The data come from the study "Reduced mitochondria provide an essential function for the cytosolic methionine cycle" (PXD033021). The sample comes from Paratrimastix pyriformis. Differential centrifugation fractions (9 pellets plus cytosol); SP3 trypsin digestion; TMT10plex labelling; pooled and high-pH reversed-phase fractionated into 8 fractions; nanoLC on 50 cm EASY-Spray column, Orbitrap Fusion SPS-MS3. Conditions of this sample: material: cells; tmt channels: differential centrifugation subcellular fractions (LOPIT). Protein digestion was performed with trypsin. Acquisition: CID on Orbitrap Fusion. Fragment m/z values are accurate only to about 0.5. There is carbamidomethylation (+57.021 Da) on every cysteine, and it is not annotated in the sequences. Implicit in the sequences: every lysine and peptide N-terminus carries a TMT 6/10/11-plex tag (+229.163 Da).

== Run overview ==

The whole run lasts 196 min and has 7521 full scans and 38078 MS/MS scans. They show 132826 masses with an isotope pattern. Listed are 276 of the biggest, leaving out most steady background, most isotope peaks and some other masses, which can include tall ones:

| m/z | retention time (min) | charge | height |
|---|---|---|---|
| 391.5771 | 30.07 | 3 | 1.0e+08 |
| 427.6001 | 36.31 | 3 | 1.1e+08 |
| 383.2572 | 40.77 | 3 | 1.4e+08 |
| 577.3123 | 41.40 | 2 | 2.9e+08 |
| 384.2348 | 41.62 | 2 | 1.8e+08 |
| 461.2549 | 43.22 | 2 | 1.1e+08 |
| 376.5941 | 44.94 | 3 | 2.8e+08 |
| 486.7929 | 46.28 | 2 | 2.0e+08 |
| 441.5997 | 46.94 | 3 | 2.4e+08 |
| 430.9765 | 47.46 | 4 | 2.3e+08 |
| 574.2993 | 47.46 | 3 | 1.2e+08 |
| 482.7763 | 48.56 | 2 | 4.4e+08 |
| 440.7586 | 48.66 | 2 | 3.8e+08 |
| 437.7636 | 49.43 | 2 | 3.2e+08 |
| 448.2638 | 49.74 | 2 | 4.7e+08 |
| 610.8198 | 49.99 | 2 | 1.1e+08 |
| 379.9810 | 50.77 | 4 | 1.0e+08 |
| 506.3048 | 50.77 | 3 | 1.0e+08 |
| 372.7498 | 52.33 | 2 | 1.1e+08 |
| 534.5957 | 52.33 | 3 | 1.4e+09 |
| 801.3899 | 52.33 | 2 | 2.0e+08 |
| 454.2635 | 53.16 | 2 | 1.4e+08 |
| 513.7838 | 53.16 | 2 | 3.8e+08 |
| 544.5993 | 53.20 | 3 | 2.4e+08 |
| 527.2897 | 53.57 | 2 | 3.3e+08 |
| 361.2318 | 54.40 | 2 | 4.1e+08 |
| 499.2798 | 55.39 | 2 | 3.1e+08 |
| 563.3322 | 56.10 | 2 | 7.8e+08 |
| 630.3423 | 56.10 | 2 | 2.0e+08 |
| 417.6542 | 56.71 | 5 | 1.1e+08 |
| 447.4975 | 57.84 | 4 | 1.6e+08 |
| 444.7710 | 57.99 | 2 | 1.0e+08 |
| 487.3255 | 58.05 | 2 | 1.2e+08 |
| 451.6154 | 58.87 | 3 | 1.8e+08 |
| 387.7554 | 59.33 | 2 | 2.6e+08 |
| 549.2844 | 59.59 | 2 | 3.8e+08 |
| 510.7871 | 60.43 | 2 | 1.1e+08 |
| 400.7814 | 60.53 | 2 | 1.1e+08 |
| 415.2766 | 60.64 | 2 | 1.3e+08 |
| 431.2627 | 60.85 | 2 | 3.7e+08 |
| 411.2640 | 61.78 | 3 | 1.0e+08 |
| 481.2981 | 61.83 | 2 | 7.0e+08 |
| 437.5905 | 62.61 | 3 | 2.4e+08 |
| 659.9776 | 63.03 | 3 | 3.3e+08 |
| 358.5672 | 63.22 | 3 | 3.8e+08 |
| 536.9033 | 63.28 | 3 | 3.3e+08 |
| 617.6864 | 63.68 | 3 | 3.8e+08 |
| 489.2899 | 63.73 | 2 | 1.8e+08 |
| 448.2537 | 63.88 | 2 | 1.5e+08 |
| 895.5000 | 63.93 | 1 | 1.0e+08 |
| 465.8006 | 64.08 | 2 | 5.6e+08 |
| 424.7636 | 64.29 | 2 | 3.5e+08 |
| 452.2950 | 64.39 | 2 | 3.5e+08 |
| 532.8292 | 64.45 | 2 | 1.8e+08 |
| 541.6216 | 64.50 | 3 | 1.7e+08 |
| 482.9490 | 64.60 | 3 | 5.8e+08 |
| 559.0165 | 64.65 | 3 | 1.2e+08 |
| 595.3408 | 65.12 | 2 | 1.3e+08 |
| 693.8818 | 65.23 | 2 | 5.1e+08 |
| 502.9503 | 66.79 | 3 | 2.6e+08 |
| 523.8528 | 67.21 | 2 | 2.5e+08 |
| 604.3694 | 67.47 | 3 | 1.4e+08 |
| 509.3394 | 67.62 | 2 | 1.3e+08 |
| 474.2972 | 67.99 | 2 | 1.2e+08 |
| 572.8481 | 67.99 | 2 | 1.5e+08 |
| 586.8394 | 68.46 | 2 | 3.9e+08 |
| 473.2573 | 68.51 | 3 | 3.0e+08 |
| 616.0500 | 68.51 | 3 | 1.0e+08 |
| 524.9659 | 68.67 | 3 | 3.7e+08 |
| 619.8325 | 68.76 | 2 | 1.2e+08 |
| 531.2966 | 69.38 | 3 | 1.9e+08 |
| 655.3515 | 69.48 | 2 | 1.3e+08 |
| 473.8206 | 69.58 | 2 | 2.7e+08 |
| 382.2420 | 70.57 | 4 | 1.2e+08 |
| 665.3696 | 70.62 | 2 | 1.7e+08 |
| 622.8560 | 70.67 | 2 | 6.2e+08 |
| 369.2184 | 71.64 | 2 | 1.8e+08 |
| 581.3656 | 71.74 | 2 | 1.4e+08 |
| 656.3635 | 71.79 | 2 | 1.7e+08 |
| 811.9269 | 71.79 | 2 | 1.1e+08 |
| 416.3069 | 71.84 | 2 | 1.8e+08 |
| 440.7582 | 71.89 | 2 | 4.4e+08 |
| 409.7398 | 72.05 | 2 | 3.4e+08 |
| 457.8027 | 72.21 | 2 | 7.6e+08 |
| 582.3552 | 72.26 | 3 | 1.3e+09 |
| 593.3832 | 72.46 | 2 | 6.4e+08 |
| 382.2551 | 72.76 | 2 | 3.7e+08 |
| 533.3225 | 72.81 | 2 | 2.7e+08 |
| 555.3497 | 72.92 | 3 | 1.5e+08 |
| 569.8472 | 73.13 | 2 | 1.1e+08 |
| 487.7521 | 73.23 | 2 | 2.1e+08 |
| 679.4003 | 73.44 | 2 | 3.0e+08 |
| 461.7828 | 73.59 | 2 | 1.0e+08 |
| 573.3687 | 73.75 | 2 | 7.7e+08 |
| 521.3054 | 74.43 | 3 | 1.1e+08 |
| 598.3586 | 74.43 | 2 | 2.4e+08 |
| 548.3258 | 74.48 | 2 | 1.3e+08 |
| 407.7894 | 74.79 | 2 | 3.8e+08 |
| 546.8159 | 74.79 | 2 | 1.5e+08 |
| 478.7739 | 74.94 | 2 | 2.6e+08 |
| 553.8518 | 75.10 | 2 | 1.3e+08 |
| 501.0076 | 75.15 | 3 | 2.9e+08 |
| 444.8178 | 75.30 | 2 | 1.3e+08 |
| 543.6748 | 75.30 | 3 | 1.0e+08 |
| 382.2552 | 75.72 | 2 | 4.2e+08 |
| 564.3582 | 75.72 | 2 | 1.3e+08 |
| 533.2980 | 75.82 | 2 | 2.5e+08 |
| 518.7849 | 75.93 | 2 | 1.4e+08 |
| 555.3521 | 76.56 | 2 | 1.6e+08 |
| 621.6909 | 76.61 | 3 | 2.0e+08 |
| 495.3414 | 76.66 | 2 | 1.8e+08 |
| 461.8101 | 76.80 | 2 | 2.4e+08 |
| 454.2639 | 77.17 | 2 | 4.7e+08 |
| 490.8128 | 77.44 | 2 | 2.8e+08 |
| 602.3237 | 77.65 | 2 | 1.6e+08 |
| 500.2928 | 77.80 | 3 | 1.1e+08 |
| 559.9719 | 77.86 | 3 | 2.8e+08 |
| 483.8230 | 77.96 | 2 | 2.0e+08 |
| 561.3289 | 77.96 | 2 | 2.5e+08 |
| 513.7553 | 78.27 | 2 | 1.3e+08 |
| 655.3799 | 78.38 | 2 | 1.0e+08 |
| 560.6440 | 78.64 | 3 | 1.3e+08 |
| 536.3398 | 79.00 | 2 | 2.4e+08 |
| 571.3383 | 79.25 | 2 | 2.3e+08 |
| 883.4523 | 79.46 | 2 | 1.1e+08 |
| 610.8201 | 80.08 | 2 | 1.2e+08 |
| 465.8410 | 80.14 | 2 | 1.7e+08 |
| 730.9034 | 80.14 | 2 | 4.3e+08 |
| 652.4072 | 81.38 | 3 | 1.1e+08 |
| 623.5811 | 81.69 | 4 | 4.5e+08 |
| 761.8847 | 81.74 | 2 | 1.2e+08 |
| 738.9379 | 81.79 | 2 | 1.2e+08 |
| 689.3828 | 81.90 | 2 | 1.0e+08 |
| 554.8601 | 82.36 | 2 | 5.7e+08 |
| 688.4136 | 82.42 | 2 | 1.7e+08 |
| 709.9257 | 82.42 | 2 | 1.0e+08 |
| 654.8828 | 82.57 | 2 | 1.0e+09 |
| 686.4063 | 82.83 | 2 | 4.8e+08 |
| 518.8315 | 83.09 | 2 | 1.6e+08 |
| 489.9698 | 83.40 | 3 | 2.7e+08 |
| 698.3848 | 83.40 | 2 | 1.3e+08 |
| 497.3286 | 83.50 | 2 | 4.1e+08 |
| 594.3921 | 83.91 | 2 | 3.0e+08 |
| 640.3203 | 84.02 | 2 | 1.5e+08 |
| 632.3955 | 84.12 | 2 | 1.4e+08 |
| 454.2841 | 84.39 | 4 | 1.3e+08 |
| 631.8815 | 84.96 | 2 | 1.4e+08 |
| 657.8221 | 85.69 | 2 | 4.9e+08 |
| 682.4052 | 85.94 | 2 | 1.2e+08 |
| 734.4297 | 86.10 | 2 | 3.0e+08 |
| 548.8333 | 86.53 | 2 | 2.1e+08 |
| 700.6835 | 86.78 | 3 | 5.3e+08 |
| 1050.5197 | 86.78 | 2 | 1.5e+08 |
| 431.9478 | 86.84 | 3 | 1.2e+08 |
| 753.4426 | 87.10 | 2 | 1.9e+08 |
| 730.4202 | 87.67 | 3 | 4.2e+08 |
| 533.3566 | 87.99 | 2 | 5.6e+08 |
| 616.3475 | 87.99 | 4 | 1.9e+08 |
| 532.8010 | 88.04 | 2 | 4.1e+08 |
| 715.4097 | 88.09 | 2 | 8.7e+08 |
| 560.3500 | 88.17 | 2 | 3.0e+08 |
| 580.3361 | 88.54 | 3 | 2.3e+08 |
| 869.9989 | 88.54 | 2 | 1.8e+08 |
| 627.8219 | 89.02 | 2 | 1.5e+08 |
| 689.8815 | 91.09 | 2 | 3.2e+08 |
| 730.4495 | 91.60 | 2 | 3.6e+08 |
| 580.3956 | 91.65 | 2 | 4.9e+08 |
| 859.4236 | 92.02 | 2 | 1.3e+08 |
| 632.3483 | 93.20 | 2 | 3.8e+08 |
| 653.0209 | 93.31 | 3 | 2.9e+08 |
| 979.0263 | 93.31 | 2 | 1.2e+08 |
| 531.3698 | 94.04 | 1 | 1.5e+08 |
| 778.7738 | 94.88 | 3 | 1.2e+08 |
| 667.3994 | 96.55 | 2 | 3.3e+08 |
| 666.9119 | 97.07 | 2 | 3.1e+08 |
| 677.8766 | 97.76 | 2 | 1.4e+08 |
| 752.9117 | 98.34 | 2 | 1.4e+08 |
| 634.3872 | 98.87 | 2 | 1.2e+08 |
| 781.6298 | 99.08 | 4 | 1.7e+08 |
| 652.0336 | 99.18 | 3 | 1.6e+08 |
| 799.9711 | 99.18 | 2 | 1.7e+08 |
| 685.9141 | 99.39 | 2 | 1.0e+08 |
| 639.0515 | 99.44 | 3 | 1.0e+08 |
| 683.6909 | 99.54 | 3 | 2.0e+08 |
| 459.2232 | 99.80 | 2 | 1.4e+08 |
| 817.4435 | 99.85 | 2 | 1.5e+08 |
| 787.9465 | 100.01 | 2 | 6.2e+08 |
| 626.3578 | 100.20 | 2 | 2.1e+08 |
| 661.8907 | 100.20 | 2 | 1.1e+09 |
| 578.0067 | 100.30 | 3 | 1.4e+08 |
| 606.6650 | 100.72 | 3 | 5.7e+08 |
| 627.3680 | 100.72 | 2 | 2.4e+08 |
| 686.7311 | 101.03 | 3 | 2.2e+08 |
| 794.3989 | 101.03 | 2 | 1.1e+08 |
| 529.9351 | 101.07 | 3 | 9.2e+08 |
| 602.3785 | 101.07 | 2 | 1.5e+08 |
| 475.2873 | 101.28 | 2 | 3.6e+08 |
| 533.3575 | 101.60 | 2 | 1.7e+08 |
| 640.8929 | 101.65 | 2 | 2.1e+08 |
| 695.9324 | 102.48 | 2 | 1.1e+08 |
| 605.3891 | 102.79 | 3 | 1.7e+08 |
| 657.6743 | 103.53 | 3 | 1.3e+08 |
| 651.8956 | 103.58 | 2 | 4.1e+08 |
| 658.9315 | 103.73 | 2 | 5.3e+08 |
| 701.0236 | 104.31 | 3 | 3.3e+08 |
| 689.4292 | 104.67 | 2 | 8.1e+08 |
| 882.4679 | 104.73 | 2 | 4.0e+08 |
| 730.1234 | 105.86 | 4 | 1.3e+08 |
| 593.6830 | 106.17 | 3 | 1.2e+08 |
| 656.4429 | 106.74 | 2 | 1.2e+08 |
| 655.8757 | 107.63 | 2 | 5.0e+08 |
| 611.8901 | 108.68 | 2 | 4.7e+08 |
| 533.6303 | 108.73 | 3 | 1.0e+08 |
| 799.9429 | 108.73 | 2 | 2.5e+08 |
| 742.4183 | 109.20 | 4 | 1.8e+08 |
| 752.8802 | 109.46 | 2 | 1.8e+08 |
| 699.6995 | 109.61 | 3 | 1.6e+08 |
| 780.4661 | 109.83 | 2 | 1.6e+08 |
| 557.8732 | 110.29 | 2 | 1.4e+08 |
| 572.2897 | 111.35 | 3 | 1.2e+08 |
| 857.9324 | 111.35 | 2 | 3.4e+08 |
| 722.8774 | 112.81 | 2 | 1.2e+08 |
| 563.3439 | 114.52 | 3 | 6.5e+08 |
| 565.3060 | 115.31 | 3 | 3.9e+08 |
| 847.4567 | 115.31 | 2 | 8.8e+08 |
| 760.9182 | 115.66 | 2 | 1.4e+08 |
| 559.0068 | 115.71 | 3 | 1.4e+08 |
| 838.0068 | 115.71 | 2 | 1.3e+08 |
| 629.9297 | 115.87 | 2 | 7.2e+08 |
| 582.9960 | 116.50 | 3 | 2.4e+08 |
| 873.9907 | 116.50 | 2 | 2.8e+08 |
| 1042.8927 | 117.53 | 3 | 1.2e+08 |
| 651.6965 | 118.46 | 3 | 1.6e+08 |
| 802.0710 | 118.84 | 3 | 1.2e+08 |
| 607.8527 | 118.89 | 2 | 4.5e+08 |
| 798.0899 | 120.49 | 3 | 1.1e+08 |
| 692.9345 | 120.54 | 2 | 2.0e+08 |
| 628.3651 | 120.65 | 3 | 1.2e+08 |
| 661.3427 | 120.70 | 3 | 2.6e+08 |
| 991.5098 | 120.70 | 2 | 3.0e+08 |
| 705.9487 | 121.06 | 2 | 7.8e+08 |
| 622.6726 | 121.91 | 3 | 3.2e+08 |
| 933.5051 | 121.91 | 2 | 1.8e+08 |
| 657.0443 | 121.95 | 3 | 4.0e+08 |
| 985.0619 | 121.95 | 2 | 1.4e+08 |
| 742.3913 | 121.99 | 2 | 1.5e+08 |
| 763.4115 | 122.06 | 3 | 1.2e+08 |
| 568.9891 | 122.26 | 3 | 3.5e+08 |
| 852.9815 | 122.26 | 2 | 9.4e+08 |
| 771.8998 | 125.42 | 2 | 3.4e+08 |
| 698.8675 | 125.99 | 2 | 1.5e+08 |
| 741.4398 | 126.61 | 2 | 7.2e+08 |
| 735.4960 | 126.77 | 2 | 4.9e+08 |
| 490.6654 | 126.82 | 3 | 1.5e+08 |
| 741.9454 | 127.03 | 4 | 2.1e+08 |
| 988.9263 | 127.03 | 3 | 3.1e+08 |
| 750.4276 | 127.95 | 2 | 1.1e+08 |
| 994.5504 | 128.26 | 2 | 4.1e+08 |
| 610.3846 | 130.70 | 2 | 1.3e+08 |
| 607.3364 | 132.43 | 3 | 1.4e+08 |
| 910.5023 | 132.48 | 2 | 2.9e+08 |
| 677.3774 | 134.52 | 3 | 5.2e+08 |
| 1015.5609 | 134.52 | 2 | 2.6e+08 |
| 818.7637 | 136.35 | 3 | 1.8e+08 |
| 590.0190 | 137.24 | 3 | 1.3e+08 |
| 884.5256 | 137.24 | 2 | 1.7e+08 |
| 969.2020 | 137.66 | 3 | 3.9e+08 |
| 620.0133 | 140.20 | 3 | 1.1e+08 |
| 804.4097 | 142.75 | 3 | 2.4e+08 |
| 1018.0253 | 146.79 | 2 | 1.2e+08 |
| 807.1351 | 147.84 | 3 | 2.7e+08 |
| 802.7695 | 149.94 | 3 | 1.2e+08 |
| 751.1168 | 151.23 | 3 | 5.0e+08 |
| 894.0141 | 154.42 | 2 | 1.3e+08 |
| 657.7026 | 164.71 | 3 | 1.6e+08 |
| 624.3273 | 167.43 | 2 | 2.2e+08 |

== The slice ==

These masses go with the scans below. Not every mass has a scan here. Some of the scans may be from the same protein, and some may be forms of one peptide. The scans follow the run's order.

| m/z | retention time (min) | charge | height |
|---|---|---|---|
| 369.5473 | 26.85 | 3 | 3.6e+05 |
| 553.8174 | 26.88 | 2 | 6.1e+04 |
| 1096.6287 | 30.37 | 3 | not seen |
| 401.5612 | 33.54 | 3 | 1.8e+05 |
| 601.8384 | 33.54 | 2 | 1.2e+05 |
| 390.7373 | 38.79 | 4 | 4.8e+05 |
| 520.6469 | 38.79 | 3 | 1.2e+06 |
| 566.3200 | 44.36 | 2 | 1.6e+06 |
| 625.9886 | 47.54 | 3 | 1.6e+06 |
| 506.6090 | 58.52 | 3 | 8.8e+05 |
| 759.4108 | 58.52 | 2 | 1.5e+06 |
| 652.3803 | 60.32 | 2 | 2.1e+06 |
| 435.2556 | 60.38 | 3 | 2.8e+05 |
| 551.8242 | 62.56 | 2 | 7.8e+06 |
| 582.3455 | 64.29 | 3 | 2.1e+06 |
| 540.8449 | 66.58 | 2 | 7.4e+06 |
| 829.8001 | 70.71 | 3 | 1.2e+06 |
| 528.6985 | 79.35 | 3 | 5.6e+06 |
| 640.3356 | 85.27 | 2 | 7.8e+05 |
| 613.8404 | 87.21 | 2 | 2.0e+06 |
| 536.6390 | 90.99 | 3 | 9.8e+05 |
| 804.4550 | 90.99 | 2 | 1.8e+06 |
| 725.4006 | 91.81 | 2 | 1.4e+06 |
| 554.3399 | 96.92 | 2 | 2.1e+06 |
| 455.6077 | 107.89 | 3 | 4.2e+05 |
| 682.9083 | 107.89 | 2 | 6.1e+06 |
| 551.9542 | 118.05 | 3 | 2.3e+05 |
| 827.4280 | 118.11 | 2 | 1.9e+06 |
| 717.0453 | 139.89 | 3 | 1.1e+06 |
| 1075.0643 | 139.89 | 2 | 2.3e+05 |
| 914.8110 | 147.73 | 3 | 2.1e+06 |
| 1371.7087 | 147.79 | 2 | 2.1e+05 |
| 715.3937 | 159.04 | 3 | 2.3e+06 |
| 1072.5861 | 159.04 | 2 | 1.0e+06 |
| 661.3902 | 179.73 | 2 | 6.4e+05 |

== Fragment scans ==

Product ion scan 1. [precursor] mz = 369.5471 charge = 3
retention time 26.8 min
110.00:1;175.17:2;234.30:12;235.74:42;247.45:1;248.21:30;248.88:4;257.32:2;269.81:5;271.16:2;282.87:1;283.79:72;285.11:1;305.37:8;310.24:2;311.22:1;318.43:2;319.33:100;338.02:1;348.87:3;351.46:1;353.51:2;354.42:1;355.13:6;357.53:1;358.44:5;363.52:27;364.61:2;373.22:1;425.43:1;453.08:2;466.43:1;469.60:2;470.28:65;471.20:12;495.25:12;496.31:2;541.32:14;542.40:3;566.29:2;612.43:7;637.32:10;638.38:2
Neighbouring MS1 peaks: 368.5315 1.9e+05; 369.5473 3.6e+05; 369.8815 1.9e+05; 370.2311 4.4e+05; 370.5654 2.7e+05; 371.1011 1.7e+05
Peaks accounted for: y4 = 470.28, y4^2 = 235.74, y5 +A = 541.32, y5^2 = 271.16, y6 +A = 612.43, y8^3 +GH = 269.81, b3 +AGH = 495.25, b3^2 = 248.21, b4^2 +A = 283.79, b5 +A = 637.32, b5^2 = 319.33, y3-H2O = 355.13, parent-H2O^3 = 363.52, y4 M+1 = 471.20, b3 M+1 = 496.31, y5 M+1 = 542.40, b5 M+1 = 638.38
Sequence: AGHAAPPTR
ID confidence: almost certain, 99%

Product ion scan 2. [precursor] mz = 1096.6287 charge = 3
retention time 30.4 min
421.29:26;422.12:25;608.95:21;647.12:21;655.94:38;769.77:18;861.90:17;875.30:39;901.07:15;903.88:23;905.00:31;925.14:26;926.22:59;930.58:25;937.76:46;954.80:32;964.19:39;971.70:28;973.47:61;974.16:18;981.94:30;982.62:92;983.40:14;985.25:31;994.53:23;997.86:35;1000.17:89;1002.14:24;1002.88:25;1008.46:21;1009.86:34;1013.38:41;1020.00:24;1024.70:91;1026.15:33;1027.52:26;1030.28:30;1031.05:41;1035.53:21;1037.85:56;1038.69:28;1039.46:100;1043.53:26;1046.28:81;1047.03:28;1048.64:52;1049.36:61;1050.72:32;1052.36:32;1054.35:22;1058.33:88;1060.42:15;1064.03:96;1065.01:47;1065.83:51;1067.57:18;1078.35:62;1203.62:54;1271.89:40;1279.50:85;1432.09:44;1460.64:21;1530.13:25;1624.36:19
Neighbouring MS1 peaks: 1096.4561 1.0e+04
Peaks accounted for: -
Sequence: unidentified

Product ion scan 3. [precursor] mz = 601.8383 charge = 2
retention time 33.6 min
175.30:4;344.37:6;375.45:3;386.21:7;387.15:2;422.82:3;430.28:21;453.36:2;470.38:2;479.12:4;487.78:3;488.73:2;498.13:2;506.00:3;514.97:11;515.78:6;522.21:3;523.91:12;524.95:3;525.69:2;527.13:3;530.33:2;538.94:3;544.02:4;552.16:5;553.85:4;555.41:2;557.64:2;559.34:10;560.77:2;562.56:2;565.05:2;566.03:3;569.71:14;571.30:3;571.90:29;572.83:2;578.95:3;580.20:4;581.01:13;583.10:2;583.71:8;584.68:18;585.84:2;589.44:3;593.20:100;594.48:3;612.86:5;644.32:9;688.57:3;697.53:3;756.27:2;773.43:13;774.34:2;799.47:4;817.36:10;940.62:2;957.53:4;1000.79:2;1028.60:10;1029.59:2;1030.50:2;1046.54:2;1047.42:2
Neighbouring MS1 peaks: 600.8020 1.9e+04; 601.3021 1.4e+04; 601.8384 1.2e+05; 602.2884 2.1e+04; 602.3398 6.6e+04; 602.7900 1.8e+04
Peaks accounted for: y1 +R = 175.30, y4 +ALA = 430.28, y5 +E = 559.34, y7 +EE = 817.36, b1 +R = 386.21, b3 +EE = 644.32, b4 +E = 773.43, b6 +AL = 957.53, b7 +A = 1028.60, b7^2 = 514.97, y7-H2O = 799.47, b6-NH3 = 940.62, parent-H2O^2 = 593.20, b1 M+1 = 387.15, b4 M+1 = 774.34, b7 M+1 = 1029.59
Sequence: REEEALAR
ID confidence: almost certain, 99%

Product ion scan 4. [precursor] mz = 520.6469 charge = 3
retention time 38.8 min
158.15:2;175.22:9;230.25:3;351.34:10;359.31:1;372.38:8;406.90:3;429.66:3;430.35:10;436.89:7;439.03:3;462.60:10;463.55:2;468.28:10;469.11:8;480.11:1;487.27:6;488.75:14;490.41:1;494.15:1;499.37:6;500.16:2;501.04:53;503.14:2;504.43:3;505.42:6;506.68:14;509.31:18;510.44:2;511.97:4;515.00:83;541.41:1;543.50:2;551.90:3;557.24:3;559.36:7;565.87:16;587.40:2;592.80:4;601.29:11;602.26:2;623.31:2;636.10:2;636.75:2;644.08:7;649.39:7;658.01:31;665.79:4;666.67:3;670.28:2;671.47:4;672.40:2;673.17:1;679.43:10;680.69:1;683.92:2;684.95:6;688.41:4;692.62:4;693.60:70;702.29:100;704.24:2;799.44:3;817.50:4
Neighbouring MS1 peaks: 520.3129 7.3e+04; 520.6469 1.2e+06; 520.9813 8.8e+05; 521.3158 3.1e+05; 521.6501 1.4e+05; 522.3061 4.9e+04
Against scan 3, the neutral mass is about 357.26 Da heavier. Shared peaks include that scan's y1, y4, y5 and y7. Moved by the same mass, divided by the ion's charge: scan 3's b7^2 to 693.60 (b8^2 here).
Peaks accounted for: y1 +R = 175.22, y4 +ALA = 430.35, y5 +E = 559.36, y6 +E = 688.41, y7 +E = 817.50, y8^2 +R = 487.27, b1 +K = 587.40, b4^2 +REE = 501.04, b5^2 +E = 565.87, b6^2 +A = 601.29, b7^2 +L = 658.01, b8^2 +A = 693.60, parent-H2O^3 = 515.00
Sequence: KREEEALAR
ID confidence: almost certain, 99%

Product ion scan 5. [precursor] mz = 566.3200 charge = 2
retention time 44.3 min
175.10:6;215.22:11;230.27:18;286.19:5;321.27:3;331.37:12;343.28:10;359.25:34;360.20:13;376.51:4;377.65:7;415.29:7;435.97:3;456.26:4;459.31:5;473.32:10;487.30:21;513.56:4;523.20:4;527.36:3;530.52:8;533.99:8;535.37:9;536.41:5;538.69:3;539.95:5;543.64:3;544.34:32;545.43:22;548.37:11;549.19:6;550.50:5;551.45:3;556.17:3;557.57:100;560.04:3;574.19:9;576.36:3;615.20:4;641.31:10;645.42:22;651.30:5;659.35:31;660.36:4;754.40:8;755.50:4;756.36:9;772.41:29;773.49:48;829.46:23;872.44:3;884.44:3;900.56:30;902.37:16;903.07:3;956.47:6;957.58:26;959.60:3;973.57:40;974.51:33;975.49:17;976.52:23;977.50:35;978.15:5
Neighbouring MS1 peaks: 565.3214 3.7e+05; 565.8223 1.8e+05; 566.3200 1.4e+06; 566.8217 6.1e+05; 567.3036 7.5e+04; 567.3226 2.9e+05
Peaks accounted for: y1 +R = 175.10, y4 +GAG = 360.20, y5 +L = 473.32, y7 +AT = 645.42, y8 +Q = 773.49, b1 +E = 359.25, b2 +Q = 487.30, b4 +AT = 659.35, b5 +L = 772.41, b6 +G = 829.46, b7 +A = 900.56, b8 +G = 957.58, y2-NH3 = 215.22, y3-NH3 = 286.19, y4-NH3 = 343.28, y5-NH3 = 456.26, y8-NH3 = 756.36, b4-H2O = 641.31, b5-H2O = 754.40, a1 = 331.37, a2 = 459.31, parent-H2O^2 = 557.57, b4 M+1 = 660.36
Sequence: EQATLGAGR
ID confidence: almost certain, 99%

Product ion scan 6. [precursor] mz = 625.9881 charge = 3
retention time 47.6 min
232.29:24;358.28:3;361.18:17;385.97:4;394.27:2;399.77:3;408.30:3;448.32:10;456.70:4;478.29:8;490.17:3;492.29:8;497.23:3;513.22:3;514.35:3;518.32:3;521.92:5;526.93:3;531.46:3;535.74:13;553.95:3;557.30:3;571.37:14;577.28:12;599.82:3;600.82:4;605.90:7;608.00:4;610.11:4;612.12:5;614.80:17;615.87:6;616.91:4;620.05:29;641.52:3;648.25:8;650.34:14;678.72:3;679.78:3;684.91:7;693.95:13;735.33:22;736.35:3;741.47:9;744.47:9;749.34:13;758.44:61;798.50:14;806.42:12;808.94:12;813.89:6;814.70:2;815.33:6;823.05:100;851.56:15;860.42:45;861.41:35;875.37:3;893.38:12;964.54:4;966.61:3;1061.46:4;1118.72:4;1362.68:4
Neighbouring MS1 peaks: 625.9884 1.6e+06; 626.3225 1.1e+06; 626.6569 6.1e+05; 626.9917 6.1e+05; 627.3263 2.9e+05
Peaks accounted for: y2 +GR = 232.29, y3 +E = 361.18, y4 +E = 490.17, y5 +S = 577.28, y6 +A = 648.25, y7 +S = 735.33, y8 +A = 806.42, y9 +S = 893.38, y10 +A = 964.54, y11 +P = 1061.46, y11^2 = 531.46, y14 +PFG = 1362.68, b1 +Q = 358.28, b2 +R = 514.35, b5 +PFG = 815.33, b5^2 = 408.30, b7^2 +PA = 492.29, b8^2 +S = 535.74, b9^2 +A = 571.37, b10^2 +S = 614.80, b11^2 +A = 650.34, b12^2 +S = 693.95, b14^2 +EE = 823.05, b15^2 +G = 851.56, y9-H2O = 875.37, b2-NH3 = 497.23, b4-NH3 = 741.47, b5-NH3 = 798.50, b7-NH3 = 966.61, b8-H2O^2 = 526.93, b10-H2O^2 = 605.90, b12-H2O^2 = 684.91, b13-H2O^2 = 749.34, b14-H2O^2 = 813.89, b4 or b13^2 = 758.44, parent-H2O^3 = 620.05, y7 M+1 = 736.35
Sequence: QRPFGPASASASEEGR
ID confidence: almost certain, 99%

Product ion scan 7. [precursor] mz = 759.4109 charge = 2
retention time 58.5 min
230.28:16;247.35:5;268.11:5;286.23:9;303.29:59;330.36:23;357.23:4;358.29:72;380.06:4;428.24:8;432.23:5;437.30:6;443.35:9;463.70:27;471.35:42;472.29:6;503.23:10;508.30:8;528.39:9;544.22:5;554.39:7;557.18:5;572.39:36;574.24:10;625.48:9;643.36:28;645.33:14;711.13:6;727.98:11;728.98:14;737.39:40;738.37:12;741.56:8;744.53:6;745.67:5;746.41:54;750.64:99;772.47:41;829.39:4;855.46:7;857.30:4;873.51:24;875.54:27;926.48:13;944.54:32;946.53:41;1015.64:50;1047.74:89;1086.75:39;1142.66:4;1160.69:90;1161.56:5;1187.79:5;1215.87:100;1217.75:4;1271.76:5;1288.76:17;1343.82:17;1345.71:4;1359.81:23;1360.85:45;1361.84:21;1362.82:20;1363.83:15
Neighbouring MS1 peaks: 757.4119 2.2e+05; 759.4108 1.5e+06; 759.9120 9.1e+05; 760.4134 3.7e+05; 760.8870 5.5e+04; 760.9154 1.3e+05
Peaks accounted for: y2 +QR = 303.29, y3 +E = 432.23, y4 +A = 503.23, y5 +A = 574.24, y6 +A = 645.33, y7 +T = 746.41, y8 +E = 875.54, y9 +A = 946.53, y10 +T = 1047.74, y11 +L = 1160.69, b1 +Q = 358.29, b2 +L = 471.35, b3 +T = 572.39, b4 +A = 643.36, b5 +E = 772.47, b6 +T = 873.51, b7 +A = 944.54, b8 +A = 1015.64, b9 +A = 1086.75, b11 +EQ = 1343.82, y2-NH3 = 286.23, y11-H2O = 1142.66, b3-H2O = 554.39, b4-H2O = 625.48, b6-H2O = 855.46, b7-H2O = 926.48, a1 = 330.36, a2 = 443.35, a5 = 744.53, a10 = 1187.79, parent-H2O^2 = 750.64, b2 M+1 = 472.29, y11 M+1 = 1161.56
Sequence: QLTAETAAAEQR
ID confidence: almost certain, 99%

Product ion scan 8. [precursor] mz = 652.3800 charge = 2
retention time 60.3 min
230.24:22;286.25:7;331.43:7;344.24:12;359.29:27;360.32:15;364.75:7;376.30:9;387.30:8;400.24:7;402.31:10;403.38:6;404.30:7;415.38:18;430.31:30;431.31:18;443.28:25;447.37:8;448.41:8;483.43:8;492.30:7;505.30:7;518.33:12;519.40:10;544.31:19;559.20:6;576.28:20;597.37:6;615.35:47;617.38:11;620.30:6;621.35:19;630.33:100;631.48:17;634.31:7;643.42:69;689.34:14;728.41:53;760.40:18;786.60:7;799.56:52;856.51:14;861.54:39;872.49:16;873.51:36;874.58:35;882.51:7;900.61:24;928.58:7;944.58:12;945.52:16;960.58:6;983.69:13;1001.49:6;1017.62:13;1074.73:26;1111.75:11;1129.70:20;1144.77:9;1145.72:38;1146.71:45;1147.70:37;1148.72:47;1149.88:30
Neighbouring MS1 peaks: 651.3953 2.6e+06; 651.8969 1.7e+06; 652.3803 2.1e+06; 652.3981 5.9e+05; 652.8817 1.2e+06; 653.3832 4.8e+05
Peaks accounted for: y3 +TQR = 404.30, y4 +T = 505.30, y5 +A = 576.28, y6 +I = 689.34, y7 +A = 760.40, y8 +T = 861.54, y9 +V = 960.58, y10 +G = 1017.62, b2 +GG = 344.24, b3 +V = 443.28, b4 +T = 544.31, b5 +A = 615.35, b6 +I = 728.41, b7 +A = 799.56, b8 +T = 900.61, b9 +T = 1001.49, b10 +Q = 1129.70, y2-NH3 = 286.25, y5-NH3 = 559.20, b5-H2O = 597.37, b8-H2O = 882.51, a3 = 415.38, a8 = 872.49, parent-H2O^2 = 643.42
Sequence: GGVTAIATTQR
ID confidence: almost certain, 99%

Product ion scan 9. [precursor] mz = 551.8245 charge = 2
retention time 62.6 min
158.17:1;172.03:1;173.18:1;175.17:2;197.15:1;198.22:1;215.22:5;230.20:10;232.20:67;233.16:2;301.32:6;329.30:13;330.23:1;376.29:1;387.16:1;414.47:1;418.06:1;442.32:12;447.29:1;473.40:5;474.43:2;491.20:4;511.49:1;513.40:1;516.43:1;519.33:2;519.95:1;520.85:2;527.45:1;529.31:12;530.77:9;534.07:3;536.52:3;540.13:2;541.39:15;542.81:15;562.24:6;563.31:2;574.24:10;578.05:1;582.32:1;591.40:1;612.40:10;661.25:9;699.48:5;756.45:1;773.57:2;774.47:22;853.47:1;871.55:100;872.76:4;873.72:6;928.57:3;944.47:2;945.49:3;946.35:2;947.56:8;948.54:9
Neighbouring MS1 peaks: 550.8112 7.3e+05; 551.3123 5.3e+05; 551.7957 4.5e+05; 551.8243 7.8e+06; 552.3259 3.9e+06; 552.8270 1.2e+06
Peaks accounted for: y1 +R = 175.17, y2 +G = 232.20, y5 +SGD = 491.20, y6 +A = 562.24, y7 +V = 661.25, y8 +L = 774.47, b1 +V = 329.30, b2 +L = 442.32, b3 +V = 541.39, b4 +A = 612.40, b5 +S = 699.48, b7 +GD = 871.55, b8 +G = 928.57, y2-NH3 = 215.22, a1 = 301.32, parent-H2O^2 = 542.81, y6 M+1 = 563.31
Sequence: VLVASGDGR
ID confidence: almost certain, 99%

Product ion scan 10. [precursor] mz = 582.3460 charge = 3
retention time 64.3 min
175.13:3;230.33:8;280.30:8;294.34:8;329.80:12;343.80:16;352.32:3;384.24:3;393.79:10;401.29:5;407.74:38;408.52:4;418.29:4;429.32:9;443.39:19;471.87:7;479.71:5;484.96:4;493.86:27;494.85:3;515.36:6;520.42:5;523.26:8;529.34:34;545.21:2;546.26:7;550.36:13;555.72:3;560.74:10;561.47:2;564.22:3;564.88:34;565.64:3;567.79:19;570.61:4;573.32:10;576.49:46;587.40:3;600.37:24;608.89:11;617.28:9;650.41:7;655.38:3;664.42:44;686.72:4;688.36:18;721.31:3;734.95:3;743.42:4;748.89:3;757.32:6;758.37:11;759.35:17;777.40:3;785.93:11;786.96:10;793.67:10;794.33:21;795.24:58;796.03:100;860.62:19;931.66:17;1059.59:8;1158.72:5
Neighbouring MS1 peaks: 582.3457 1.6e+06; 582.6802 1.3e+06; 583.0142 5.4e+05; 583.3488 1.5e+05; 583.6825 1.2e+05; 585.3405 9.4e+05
Peaks accounted for: y1 +R = 175.13, y3 +WG = 418.29, y4 +Q = 546.26, y5 +A = 617.28, y6 +A = 688.36, y7 +A = 759.35, y8 +T = 860.62, y9 +A = 931.66, y10 +Q = 1059.59, y11 +V = 1158.72, b1 +K = 587.40, b1^2 = 294.34, b2 +V = 686.72, b2^2 = 343.80, b3^2 +Q = 407.74, b4^2 +A = 443.39, b5^2 +T = 493.86, b6^2 +A = 529.34, b7^2 +A = 564.88, b9^2 +AQ = 664.42, b11^2 +WG = 785.93, y3-NH3 = 401.29, b6-H2O^2 = 520.42, b8^2 or y5-NH3 = 600.37, parent-H2O^3 = 576.49
Sequence: KVQATAAAQWGR
ID confidence: almost certain, 99%

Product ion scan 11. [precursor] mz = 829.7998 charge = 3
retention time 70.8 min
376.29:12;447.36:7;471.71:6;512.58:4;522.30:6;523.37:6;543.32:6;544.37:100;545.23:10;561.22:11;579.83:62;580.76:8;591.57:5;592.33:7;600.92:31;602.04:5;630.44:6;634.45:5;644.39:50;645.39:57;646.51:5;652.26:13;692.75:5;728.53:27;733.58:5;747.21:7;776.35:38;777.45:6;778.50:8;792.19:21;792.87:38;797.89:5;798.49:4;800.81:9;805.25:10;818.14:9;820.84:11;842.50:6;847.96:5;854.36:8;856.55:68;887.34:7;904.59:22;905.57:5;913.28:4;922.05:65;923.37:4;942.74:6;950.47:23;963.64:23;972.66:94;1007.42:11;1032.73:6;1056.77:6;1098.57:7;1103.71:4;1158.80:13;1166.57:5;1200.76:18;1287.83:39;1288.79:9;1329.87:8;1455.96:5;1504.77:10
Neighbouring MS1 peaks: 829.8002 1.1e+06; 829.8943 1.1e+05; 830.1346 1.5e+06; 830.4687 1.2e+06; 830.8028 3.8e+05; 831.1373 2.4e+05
Peaks accounted for: y1 +K = 376.29, y2 +A = 447.36, y3 +P = 544.37, y4 +T = 645.39, y5 +M = 776.35, y6 +Q = 904.59, y7 +Q = 1032.73, y8 +A = 1103.71, y9 +P = 1200.76, y9^2 = 600.92, y10 +E = 1329.87, b5 = 942.74, b7 +TD = 1158.80, b7^2 = 579.83, b8 +E = 1287.83, b8^2 = 644.39, b10 +PA = 1455.96, b10^2 = 728.53, b11^2 +Q = 792.87, b12^2 +Q = 856.55, b13^2 +M = 922.05, b14^2 +T = 972.66, b16^2 +PA = 1056.77, b14-H2O^2 = 963.64, b3 or y13-NH3^2 = 800.81, y3 M+1 = 545.23, y4 M+1 = 646.51, y5 M+1 = 777.45, y6 M+1 = 905.57, b8 M+1 = 1288.79
Sequence: KVNAATDEPAQQMTPAK
ID confidence: almost certain, 99%

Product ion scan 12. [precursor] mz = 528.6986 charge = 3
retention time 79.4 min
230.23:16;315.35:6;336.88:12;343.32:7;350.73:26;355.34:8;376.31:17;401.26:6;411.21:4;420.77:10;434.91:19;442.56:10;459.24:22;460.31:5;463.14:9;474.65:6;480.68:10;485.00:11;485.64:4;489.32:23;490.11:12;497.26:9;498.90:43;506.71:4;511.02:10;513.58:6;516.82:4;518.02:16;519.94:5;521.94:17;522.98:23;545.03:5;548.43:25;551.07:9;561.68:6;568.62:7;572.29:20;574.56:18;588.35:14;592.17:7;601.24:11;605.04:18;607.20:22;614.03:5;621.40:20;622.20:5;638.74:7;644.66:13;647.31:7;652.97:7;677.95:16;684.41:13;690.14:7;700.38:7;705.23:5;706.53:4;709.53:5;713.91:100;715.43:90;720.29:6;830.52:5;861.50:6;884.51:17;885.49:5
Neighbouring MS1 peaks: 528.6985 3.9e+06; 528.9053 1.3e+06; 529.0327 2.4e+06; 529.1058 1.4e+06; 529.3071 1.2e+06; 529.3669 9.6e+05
Peaks accounted for: y1 +K = 376.31, y2 +L = 489.32, y3 +V = 588.35, y6 +PAQ = 884.51, y7^2 +K = 621.40, b1 +L = 343.32, b2 +K = 700.38, b2^2 = 350.73, b4^2 +PA = 434.91, b5^2 +Q = 498.90, b6^2 +V = 548.43, b7^2 +L = 605.04, a1 = 315.35, parent-H2O^3 = 522.98, y6 M+1 = 885.49
Sequence: LKPAQVLK
ID confidence: almost certain, 99%

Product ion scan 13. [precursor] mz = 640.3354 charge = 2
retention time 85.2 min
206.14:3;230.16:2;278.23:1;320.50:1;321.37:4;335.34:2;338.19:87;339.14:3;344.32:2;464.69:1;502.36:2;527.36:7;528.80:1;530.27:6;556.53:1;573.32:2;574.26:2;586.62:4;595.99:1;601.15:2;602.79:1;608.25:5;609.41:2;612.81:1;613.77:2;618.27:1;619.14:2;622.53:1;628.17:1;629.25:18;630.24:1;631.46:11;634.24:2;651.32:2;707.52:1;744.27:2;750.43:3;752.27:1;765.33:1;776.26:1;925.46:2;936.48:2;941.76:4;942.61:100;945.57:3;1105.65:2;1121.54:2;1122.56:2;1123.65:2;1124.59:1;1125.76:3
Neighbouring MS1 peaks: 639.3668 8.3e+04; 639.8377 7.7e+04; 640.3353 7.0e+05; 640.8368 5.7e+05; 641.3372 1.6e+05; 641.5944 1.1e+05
Peaks accounted for: y2 +YR = 338.19, y5 +PTD = 651.32, y6 +V = 750.43, b1 +N = 344.32, b2 +W = 530.27, b3 +V = 629.25, b6 +PTD = 942.61, parent-H2O^2 = 631.46, b3 M+1 = 630.24
Sequence: NWVPTDYR
ID confidence: more likely than not, 80%

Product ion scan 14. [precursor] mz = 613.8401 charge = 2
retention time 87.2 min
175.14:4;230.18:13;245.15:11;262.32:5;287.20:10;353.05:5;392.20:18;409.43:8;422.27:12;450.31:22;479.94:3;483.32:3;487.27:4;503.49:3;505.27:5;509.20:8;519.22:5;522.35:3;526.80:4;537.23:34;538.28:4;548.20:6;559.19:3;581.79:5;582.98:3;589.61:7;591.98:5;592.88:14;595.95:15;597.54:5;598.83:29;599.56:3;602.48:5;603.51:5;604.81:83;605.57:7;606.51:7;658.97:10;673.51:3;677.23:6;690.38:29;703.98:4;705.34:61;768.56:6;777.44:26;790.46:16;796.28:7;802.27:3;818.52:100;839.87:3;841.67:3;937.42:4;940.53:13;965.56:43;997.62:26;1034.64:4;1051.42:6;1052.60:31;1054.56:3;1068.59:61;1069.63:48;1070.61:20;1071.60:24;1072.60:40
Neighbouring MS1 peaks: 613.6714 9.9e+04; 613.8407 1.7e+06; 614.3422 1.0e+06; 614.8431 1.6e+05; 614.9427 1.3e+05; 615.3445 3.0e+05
Peaks accounted for: y1 +R = 175.14, y2 +S = 262.32, y3 +F = 409.43, y4 +L = 522.35, y6 +PA = 690.38, y7 +S = 777.44, y8 +Y = 940.53, b1 +G = 287.20, b2 +Y = 450.31, b3 +S = 537.23, b5 +PA = 705.34, b6 +L = 818.52, b7 +F = 965.56, b8 +S = 1052.60, y2-NH3 = 245.15, y3-NH3 = 392.20, y4-NH3 = 505.27, b3-H2O = 519.22, b8-H2O = 1034.64, a2 = 422.27, a6 = 790.46, parent-H2O^2 = 604.81, b3 M+1 = 538.28
Sequence: GYSPALFSR
ID confidence: almost certain, 99%

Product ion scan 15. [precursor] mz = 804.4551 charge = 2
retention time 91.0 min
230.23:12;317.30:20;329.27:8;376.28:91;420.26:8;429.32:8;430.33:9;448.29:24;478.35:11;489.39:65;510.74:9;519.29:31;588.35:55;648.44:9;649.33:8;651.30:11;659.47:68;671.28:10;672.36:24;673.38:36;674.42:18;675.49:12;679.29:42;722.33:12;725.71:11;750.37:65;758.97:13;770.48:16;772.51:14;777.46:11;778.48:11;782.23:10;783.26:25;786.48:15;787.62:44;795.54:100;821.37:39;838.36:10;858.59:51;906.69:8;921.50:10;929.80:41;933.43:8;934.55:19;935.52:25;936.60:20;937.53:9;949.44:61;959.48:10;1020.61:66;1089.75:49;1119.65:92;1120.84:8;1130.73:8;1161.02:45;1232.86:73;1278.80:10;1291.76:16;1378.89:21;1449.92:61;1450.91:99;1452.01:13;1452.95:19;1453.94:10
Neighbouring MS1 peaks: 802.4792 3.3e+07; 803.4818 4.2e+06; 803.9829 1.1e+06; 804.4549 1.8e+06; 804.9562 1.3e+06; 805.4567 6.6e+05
Peaks accounted for: y1 +K = 376.28, y2 +I = 489.39, y3 +V = 588.35, y4 +A = 659.47, y5 +Q = 787.62, y6 +A = 858.59, y7 +A = 929.80, y8 +C = 1089.75, y10 +MA = 1291.76, b1 +S = 317.30, b2 +M = 448.29, b3 +A = 519.29, b4 +C = 679.29, b5 +A = 750.37, b6 +A = 821.37, b7 +Q = 949.44, b8 +A = 1020.61, b9 +V = 1119.65, y5-NH3 = 770.48, a2 = 420.26, a4 = 651.30, a7 = 921.50, parent-H2O^2 = 795.54, b9 M+1 = 1120.84
Sequence: SMACAAQAVIK
ID confidence: almost certain, 99%

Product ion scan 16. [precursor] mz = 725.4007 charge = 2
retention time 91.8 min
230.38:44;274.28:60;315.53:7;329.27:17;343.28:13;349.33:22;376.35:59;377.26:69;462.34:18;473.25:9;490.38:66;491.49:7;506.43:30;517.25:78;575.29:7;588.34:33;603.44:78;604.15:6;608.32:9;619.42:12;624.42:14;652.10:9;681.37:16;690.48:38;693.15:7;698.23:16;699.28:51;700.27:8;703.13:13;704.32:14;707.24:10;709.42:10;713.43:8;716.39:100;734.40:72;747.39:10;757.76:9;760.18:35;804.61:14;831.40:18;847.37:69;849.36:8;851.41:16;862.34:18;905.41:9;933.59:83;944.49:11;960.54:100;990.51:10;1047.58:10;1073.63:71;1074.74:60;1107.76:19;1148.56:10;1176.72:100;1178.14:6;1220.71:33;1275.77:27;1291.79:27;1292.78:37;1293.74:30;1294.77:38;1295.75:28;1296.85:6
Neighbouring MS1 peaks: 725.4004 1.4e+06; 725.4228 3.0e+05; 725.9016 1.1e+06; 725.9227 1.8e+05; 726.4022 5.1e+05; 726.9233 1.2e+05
Peaks accounted for: y2 +VR = 274.28, y5 +GGE = 517.25, y9 = 847.37, y10 +I = 960.54, y11 +I = 1073.63, b1 +F = 377.26, b2 +I = 490.38, b3 +I = 603.44, b4 +S = 690.48, b5 +G = 747.39, b6 +G = 804.61, b7 +E = 933.59, b8 +G = 990.51, b9 +G = 1047.58, b10 +E = 1176.72, b11 +V = 1275.77, y7-H2O^2 = 343.28, a1 = 349.33, a2 = 462.34, parent-H2O^2 = 716.39, b2 M+1 = 491.49, y11 M+1 = 1074.74
Sequence: FIISGGEGGEVR
ID confidence: almost certain, 99%

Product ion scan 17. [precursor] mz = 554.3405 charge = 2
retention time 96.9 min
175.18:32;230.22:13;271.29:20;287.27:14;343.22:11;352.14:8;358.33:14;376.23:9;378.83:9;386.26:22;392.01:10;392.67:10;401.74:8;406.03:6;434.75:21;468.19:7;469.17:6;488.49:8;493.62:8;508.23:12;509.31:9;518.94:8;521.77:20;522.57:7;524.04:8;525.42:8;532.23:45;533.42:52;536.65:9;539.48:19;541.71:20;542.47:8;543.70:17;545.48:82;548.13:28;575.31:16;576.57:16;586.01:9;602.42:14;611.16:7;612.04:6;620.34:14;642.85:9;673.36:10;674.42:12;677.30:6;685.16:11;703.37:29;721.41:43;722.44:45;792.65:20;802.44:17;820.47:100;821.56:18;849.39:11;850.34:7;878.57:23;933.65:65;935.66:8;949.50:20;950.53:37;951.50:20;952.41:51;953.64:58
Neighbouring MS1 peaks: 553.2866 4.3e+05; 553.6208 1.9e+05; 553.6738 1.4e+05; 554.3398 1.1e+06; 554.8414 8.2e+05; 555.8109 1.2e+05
Peaks accounted for: y1 +R = 175.18, y4 +TVL = 488.49, y5 +S = 575.31, y6 +F = 722.44, y7 +V = 821.56, b1 +G = 287.27, b2 +V = 386.26, b3 +F = 533.42, b4 +S = 620.34, b5 +T = 721.41, b6 +V = 820.47, b7 +L = 933.65, b4-H2O = 602.42, b5-H2O = 703.37, b6-H2O = 802.44, a2 = 358.33, parent-H2O^2 = 545.48
Sequence: GVFSTVLR
ID confidence: almost certain, 99%

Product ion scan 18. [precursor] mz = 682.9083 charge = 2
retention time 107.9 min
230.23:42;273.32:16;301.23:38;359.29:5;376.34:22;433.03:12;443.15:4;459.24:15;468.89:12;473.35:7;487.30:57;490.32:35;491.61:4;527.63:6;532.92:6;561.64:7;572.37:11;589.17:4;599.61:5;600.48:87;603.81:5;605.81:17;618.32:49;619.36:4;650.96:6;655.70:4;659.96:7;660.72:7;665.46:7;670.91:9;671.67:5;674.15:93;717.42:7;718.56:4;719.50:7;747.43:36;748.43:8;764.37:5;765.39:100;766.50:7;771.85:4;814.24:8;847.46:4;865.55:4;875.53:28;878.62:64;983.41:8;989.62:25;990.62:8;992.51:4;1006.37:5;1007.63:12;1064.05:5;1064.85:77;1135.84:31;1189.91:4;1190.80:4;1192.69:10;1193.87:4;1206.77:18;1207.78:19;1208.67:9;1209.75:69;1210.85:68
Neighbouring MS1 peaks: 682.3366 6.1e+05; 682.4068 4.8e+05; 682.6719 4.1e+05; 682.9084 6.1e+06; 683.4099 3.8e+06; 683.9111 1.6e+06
Peaks accounted for: y1 +K = 376.34, y2 +N = 490.32, y3 +Q = 618.32, y4 +F = 765.39, y5 +L = 878.62, y6^2 +W = 532.92, b1 +A = 301.23, b2 +W = 487.30, b3 +L = 600.48, b4 +F = 747.43, b5 +Q = 875.53, b6 +N = 989.62, y1-NH3 = 359.29, y2-NH3 = 473.35, a1 = 273.32, a2 = 459.24, a3 = 572.37, a4 = 719.50, parent-H2O^2 = 674.15, y3 M+1 = 619.36, y4 M+1 = 766.50, b6 M+1 = 990.62
Sequence: AWLFQNK
ID confidence: almost certain, 99%

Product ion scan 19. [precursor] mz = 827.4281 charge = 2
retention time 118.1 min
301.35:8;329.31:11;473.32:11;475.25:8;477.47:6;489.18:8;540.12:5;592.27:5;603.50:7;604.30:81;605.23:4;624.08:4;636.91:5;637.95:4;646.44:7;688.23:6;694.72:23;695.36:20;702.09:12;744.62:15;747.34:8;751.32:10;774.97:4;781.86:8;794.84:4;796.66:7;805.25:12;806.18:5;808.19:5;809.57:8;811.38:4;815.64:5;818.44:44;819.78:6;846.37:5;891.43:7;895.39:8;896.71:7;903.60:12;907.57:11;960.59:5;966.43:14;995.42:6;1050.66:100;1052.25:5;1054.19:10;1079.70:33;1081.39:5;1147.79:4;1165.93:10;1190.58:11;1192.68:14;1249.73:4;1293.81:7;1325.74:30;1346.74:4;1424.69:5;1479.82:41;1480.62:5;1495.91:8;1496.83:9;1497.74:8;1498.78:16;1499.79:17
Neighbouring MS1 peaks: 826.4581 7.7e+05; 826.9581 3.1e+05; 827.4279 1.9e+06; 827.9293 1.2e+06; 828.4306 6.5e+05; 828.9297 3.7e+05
Peaks accounted for: y9 = 903.60, y10 +F = 1050.66, y12 +CD = 1325.74, b1 +V = 329.31, b3 +CD = 604.30, b4 +F = 751.32, b6 +GS = 895.39, b7 +A = 966.43, b8 +L = 1079.70, b9 +L = 1192.68, b10 +T = 1293.81, b12 +AD = 1479.82, y11-H2O = 1147.79, b11-H2O = 1346.74, a1 = 301.35, parent-H2O^2 = 818.44, b3 M+1 = 605.23
Sequence: VCDFGSALLTADR
ID confidence: almost certain, 99%

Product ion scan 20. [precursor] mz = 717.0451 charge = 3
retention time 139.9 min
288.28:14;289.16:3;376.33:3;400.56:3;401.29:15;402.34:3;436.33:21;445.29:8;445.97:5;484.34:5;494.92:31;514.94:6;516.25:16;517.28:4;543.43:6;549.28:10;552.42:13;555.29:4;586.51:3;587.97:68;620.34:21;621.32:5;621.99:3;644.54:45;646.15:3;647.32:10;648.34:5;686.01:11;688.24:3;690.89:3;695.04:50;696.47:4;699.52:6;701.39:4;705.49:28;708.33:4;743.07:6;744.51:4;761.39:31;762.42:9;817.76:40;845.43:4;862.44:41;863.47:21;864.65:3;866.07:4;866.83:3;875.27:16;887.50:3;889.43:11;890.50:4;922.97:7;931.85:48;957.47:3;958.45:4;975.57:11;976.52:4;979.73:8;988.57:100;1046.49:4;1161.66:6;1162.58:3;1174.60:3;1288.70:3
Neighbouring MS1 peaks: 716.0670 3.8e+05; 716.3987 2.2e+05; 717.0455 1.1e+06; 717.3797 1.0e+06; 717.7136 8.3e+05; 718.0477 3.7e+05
Peaks accounted for: y2 +IR = 288.28, y3 +L = 401.29, y4 +D = 516.25, y5 +M = 647.32, y6 +N = 761.39, y7 +T = 862.44, y8 +L = 975.57, y9 +A = 1046.49, y10 +D = 1161.66, b3 +STM = 549.28, b4 +A = 620.34, b7 +PTA = 889.43, b7^2 = 445.29, b8 +V = 988.57, b8^2 = 494.92, b9^2 +D = 552.42, b10 +A = 1174.60, b10^2 = 587.97, b11^2 +L = 644.54, b12^2 +T = 695.04, b14^2 +NM = 817.76, b15^2 +D = 875.27, b16^2 +L = 931.85, y7-NH3 = 845.43, y8-H2O = 957.47, y8-NH3 = 958.45, b12-H2O^2 = 686.01, y3 M+1 = 402.34, y4 M+1 = 517.28, b4 M+1 = 621.32, y5 M+1 = 648.34, y6 M+1 = 762.42, y7 M+1 = 863.47, b7 M+1 = 890.50, y8 M+1 = 976.52, y10 M+1 = 1162.58
Sequence: STMAPTAVDALTNMDLIR
ID confidence: almost certain, 99%

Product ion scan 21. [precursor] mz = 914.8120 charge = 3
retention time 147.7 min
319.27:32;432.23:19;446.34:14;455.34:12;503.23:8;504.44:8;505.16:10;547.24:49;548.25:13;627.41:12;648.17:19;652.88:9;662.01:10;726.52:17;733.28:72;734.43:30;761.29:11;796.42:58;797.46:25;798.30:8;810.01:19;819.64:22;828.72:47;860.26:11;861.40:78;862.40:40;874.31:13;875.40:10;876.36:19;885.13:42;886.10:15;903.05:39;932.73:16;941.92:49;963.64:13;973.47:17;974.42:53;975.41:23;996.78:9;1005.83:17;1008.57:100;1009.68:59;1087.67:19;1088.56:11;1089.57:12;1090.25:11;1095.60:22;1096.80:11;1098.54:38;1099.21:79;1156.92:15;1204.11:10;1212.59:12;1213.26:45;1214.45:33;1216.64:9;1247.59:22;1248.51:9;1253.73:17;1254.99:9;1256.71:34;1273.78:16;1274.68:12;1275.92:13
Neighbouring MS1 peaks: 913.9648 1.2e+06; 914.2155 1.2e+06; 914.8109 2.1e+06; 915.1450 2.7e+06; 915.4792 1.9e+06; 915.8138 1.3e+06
Peaks accounted for: y3 +SGR = 319.27, y4 +L = 432.23, y5 +D = 547.24, y6 +W = 733.28, y7 +Q = 861.40, y8 +L = 974.42, y9 +L = 1087.67, y10 +E = 1216.64, y11 +G = 1273.78, b3 +TDG = 503.23, b6 +PPV = 796.42, b8 +LV = 1008.57, b9 +S = 1095.60, b11 +GT = 1253.73, b15^2 = 828.72, b16^2 +L = 885.13, b17^2 +L = 941.92, b18^2 +Q = 1005.83, b19^2 +W = 1098.54, b21^2 +DL = 1212.59, b12-H2O^2 = 662.01, b13-H2O^2 = 726.52, b15-H2O^2 = 819.64, b17-H2O^2 = 932.73, b19-H2O^2 = 1089.57, y5 M+1 = 548.25, y6 M+1 = 734.43, b6 M+1 = 797.46, y7 M+1 = 862.40, y8 M+1 = 975.41, b8 M+1 = 1009.68, y9 M+1 = 1088.56, b9 M+1 = 1096.80, y11 M+1 = 1274.68
Sequence: TDGPPVLVSGTSEGELLQWDLSGR
ID confidence: almost certain, 99%

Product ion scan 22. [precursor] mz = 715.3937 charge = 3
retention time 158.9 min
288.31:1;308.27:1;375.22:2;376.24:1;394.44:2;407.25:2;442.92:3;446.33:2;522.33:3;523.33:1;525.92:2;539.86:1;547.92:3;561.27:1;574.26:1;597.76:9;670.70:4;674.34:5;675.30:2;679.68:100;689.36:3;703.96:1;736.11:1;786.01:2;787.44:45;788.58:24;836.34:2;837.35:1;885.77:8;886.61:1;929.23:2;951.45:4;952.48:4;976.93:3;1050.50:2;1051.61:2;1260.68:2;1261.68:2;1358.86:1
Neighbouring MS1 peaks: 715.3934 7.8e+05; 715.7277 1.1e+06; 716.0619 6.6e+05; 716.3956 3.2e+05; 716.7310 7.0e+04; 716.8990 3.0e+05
Peaks accounted for: y3 +SIR = 375.22, y4 +A = 446.33, y6 +DQ = 689.36, y7 +F = 836.34, y8 +D = 951.45, y9 +V = 1050.50, y11 +PI = 1260.68, y12^2 +P = 679.68, b3 +EMA = 561.27, b4 +L = 674.34, b5 +L = 787.44, b6^2 +P = 442.92, b8^2 +PI = 547.92, b9^2 +V = 597.76, b12^2 +DFD = 786.01, b14^2 +QA = 885.77, b4 M+1 = 675.30, b5 M+1 = 788.58, y7 M+1 = 837.35, y9 M+1 = 1051.61
Sequence: EMALLPPIVDFDQASIR
ID confidence: almost certain, 99%

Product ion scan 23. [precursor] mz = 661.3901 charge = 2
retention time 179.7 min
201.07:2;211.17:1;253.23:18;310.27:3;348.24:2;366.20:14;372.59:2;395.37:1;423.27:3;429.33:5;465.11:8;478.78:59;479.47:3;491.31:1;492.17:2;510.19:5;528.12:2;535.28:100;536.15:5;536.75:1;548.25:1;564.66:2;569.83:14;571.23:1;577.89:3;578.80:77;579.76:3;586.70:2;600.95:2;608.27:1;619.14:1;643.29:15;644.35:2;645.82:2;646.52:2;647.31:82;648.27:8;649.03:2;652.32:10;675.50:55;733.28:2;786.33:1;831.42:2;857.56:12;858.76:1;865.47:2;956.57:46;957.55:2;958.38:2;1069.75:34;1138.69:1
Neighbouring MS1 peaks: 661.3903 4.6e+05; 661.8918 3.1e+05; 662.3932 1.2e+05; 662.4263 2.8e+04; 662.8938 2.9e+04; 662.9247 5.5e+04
Peaks accounted for: -
Sequence: no reliable match

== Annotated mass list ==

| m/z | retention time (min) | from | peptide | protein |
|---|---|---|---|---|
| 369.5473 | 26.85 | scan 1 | AGHAAPPTR | U3 small nucleolar RNA-associated protein 21 (A0ABQ8U6E8) |
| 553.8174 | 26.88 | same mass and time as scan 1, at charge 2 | AGHAAPPTR | U3 small nucleolar RNA-associated protein 21 (A0ABQ8U6E8) |
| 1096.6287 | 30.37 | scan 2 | unknown | - |
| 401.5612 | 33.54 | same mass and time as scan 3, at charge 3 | REEEALAR | Clu domain-containing protein (A0ABQ8UJD3) |
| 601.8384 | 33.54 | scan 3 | REEEALAR | Clu domain-containing protein (A0ABQ8UJD3) |
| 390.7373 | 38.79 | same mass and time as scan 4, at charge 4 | KREEEALAR | Clu domain-containing protein (A0ABQ8UJD3) |
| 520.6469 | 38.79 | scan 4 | KREEEALAR | Clu domain-containing protein (A0ABQ8UJD3) |
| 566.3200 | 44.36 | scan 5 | EQATLGAGR | alpha-1,6-mannosyl-glycoprotein 6-beta-N-acetylglucosaminyltransferase (A0ABQ8UUD4) |
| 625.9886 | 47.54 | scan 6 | QRPFGPASASASEEGR | Trimethylguanosine synthase (A0ABQ8UU17) |
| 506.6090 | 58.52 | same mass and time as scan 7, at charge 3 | QLTAETAAAEQR | Clu domain-containing protein (A0ABQ8UJD3) |
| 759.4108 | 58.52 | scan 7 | QLTAETAAAEQR | Clu domain-containing protein (A0ABQ8UJD3) |
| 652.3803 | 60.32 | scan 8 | GGVTAIATTQR | U3 small nucleolar RNA-associated protein 21 (A0ABQ8U6E8) |
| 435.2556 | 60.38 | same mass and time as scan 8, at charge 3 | GGVTAIATTQR | U3 small nucleolar RNA-associated protein 21 (A0ABQ8U6E8) |
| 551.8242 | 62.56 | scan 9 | VLVASGDGR | U3 small nucleolar RNA-associated protein 21 (A0ABQ8U6E8) |
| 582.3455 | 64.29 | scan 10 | KVQATAAAQWGR | U3 small nucleolar RNA-associated protein 21 (A0ABQ8U6E8) |
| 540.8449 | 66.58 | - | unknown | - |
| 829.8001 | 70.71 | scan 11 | KVNAATDEPAQQMTPAK | Trimethylguanosine synthase (A0ABQ8UU17) |
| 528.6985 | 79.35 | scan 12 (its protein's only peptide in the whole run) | LKPAQVLK | Serine/threonine-protein phosphatase (A0ABQ8UD17) (rests on one peptide) |
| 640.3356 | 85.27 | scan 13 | NWVPTDYR (uncertain) | alpha-1,6-mannosyl-glycoprotein 6-beta-N-acetylglucosaminyltransferase (A0ABQ8UUD4), if the peptide is right |
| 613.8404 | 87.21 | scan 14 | GYSPALFSR | alpha-1,6-mannosyl-glycoprotein 6-beta-N-acetylglucosaminyltransferase (A0ABQ8UUD4) |
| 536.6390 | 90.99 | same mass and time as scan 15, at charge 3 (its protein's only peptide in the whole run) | SMACAAQAVIK | Uncharacterized protein (A0ABQ8UXD9) (rests on one peptide) |
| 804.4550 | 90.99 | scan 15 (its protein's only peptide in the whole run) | SMACAAQAVIK | Uncharacterized protein (A0ABQ8UXD9) (rests on one peptide) |
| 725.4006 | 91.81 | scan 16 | FIISGGEGGEVR | U3 small nucleolar RNA-associated protein 21 (A0ABQ8U6E8) |
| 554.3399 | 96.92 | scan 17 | GVFSTVLR | Serine/threonine-protein kinase prpf4B (A0ABQ8UIG8) |
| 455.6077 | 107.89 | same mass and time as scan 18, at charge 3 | AWLFQNK | U3 small nucleolar RNA-associated protein 21 (A0ABQ8U6E8) |
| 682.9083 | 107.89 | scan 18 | AWLFQNK | U3 small nucleolar RNA-associated protein 21 (A0ABQ8U6E8) |
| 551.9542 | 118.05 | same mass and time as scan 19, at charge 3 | VCDFGSALLTADR | Serine/threonine-protein kinase prpf4B (A0ABQ8UIG8) |
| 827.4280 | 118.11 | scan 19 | VCDFGSALLTADR | Serine/threonine-protein kinase prpf4B (A0ABQ8UIG8) |
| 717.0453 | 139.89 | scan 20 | STMAPTAVDALTNMDLIR | U3 small nucleolar RNA-associated protein 21 (A0ABQ8U6E8) |
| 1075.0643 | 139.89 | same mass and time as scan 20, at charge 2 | STMAPTAVDALTNMDLIR | U3 small nucleolar RNA-associated protein 21 (A0ABQ8U6E8) |
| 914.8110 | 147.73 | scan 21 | TDGPPVLVSGTSEGELLQWDLSGR | U3 small nucleolar RNA-associated protein 21 (A0ABQ8U6E8) |
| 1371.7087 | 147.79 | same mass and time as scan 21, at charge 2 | TDGPPVLVSGTSEGELLQWDLSGR | U3 small nucleolar RNA-associated protein 21 (A0ABQ8U6E8) |
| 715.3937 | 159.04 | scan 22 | EMALLPPIVDFDQASIR | U3 small nucleolar RNA-associated protein 21 (A0ABQ8U6E8) |
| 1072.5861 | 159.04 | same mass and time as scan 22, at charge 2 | EMALLPPIVDFDQASIR | U3 small nucleolar RNA-associated protein 21 (A0ABQ8U6E8) |
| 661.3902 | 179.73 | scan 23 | unknown | - |

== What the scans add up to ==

- Scans 1, 8, 9, 10, 16, 18, 20, 21 and 22: 9 peptides of U3 small nucleolar RNA-associated protein 21 (PAPYR_10225, A0ABQ8U6E8). These scans cover residues 455-477, 783-791, 862-885, 959-967, 1020-1036, 1055-1061, 1372-1389 and 1560-1571 of its 1591 residues.
- Scans 3, 4 and 7: 3 peptides of Clu domain-containing protein (PAPYR_4620, A0ABQ8UJD3). These scans cover residues 419-430 and 795-803 of its 1784 residues.
- Scans 5 and 14: 2 peptides of alpha-1,6-mannosyl-glycoprotein 6-beta-N-acetylglucosaminyltransferase (PAPYR_1100, A0ABQ8UUD4). These scans cover residues 242-250 and 405-413 of its 463 residues. Scan 13 may belong here too.
- Scans 6 and 11: 2 peptides of Trimethylguanosine synthase (PAPYR_1512, A0ABQ8UU17). These scans cover residues 267-282 and 582-598 of its 957 residues.
- Scans 17 and 19: 2 peptides of Serine/threonine-protein kinase prpf4B (PAPYR_5078, A0ABQ8UIG8). These scans cover residues 897-904 and 1025-1037 of its 1315 residues.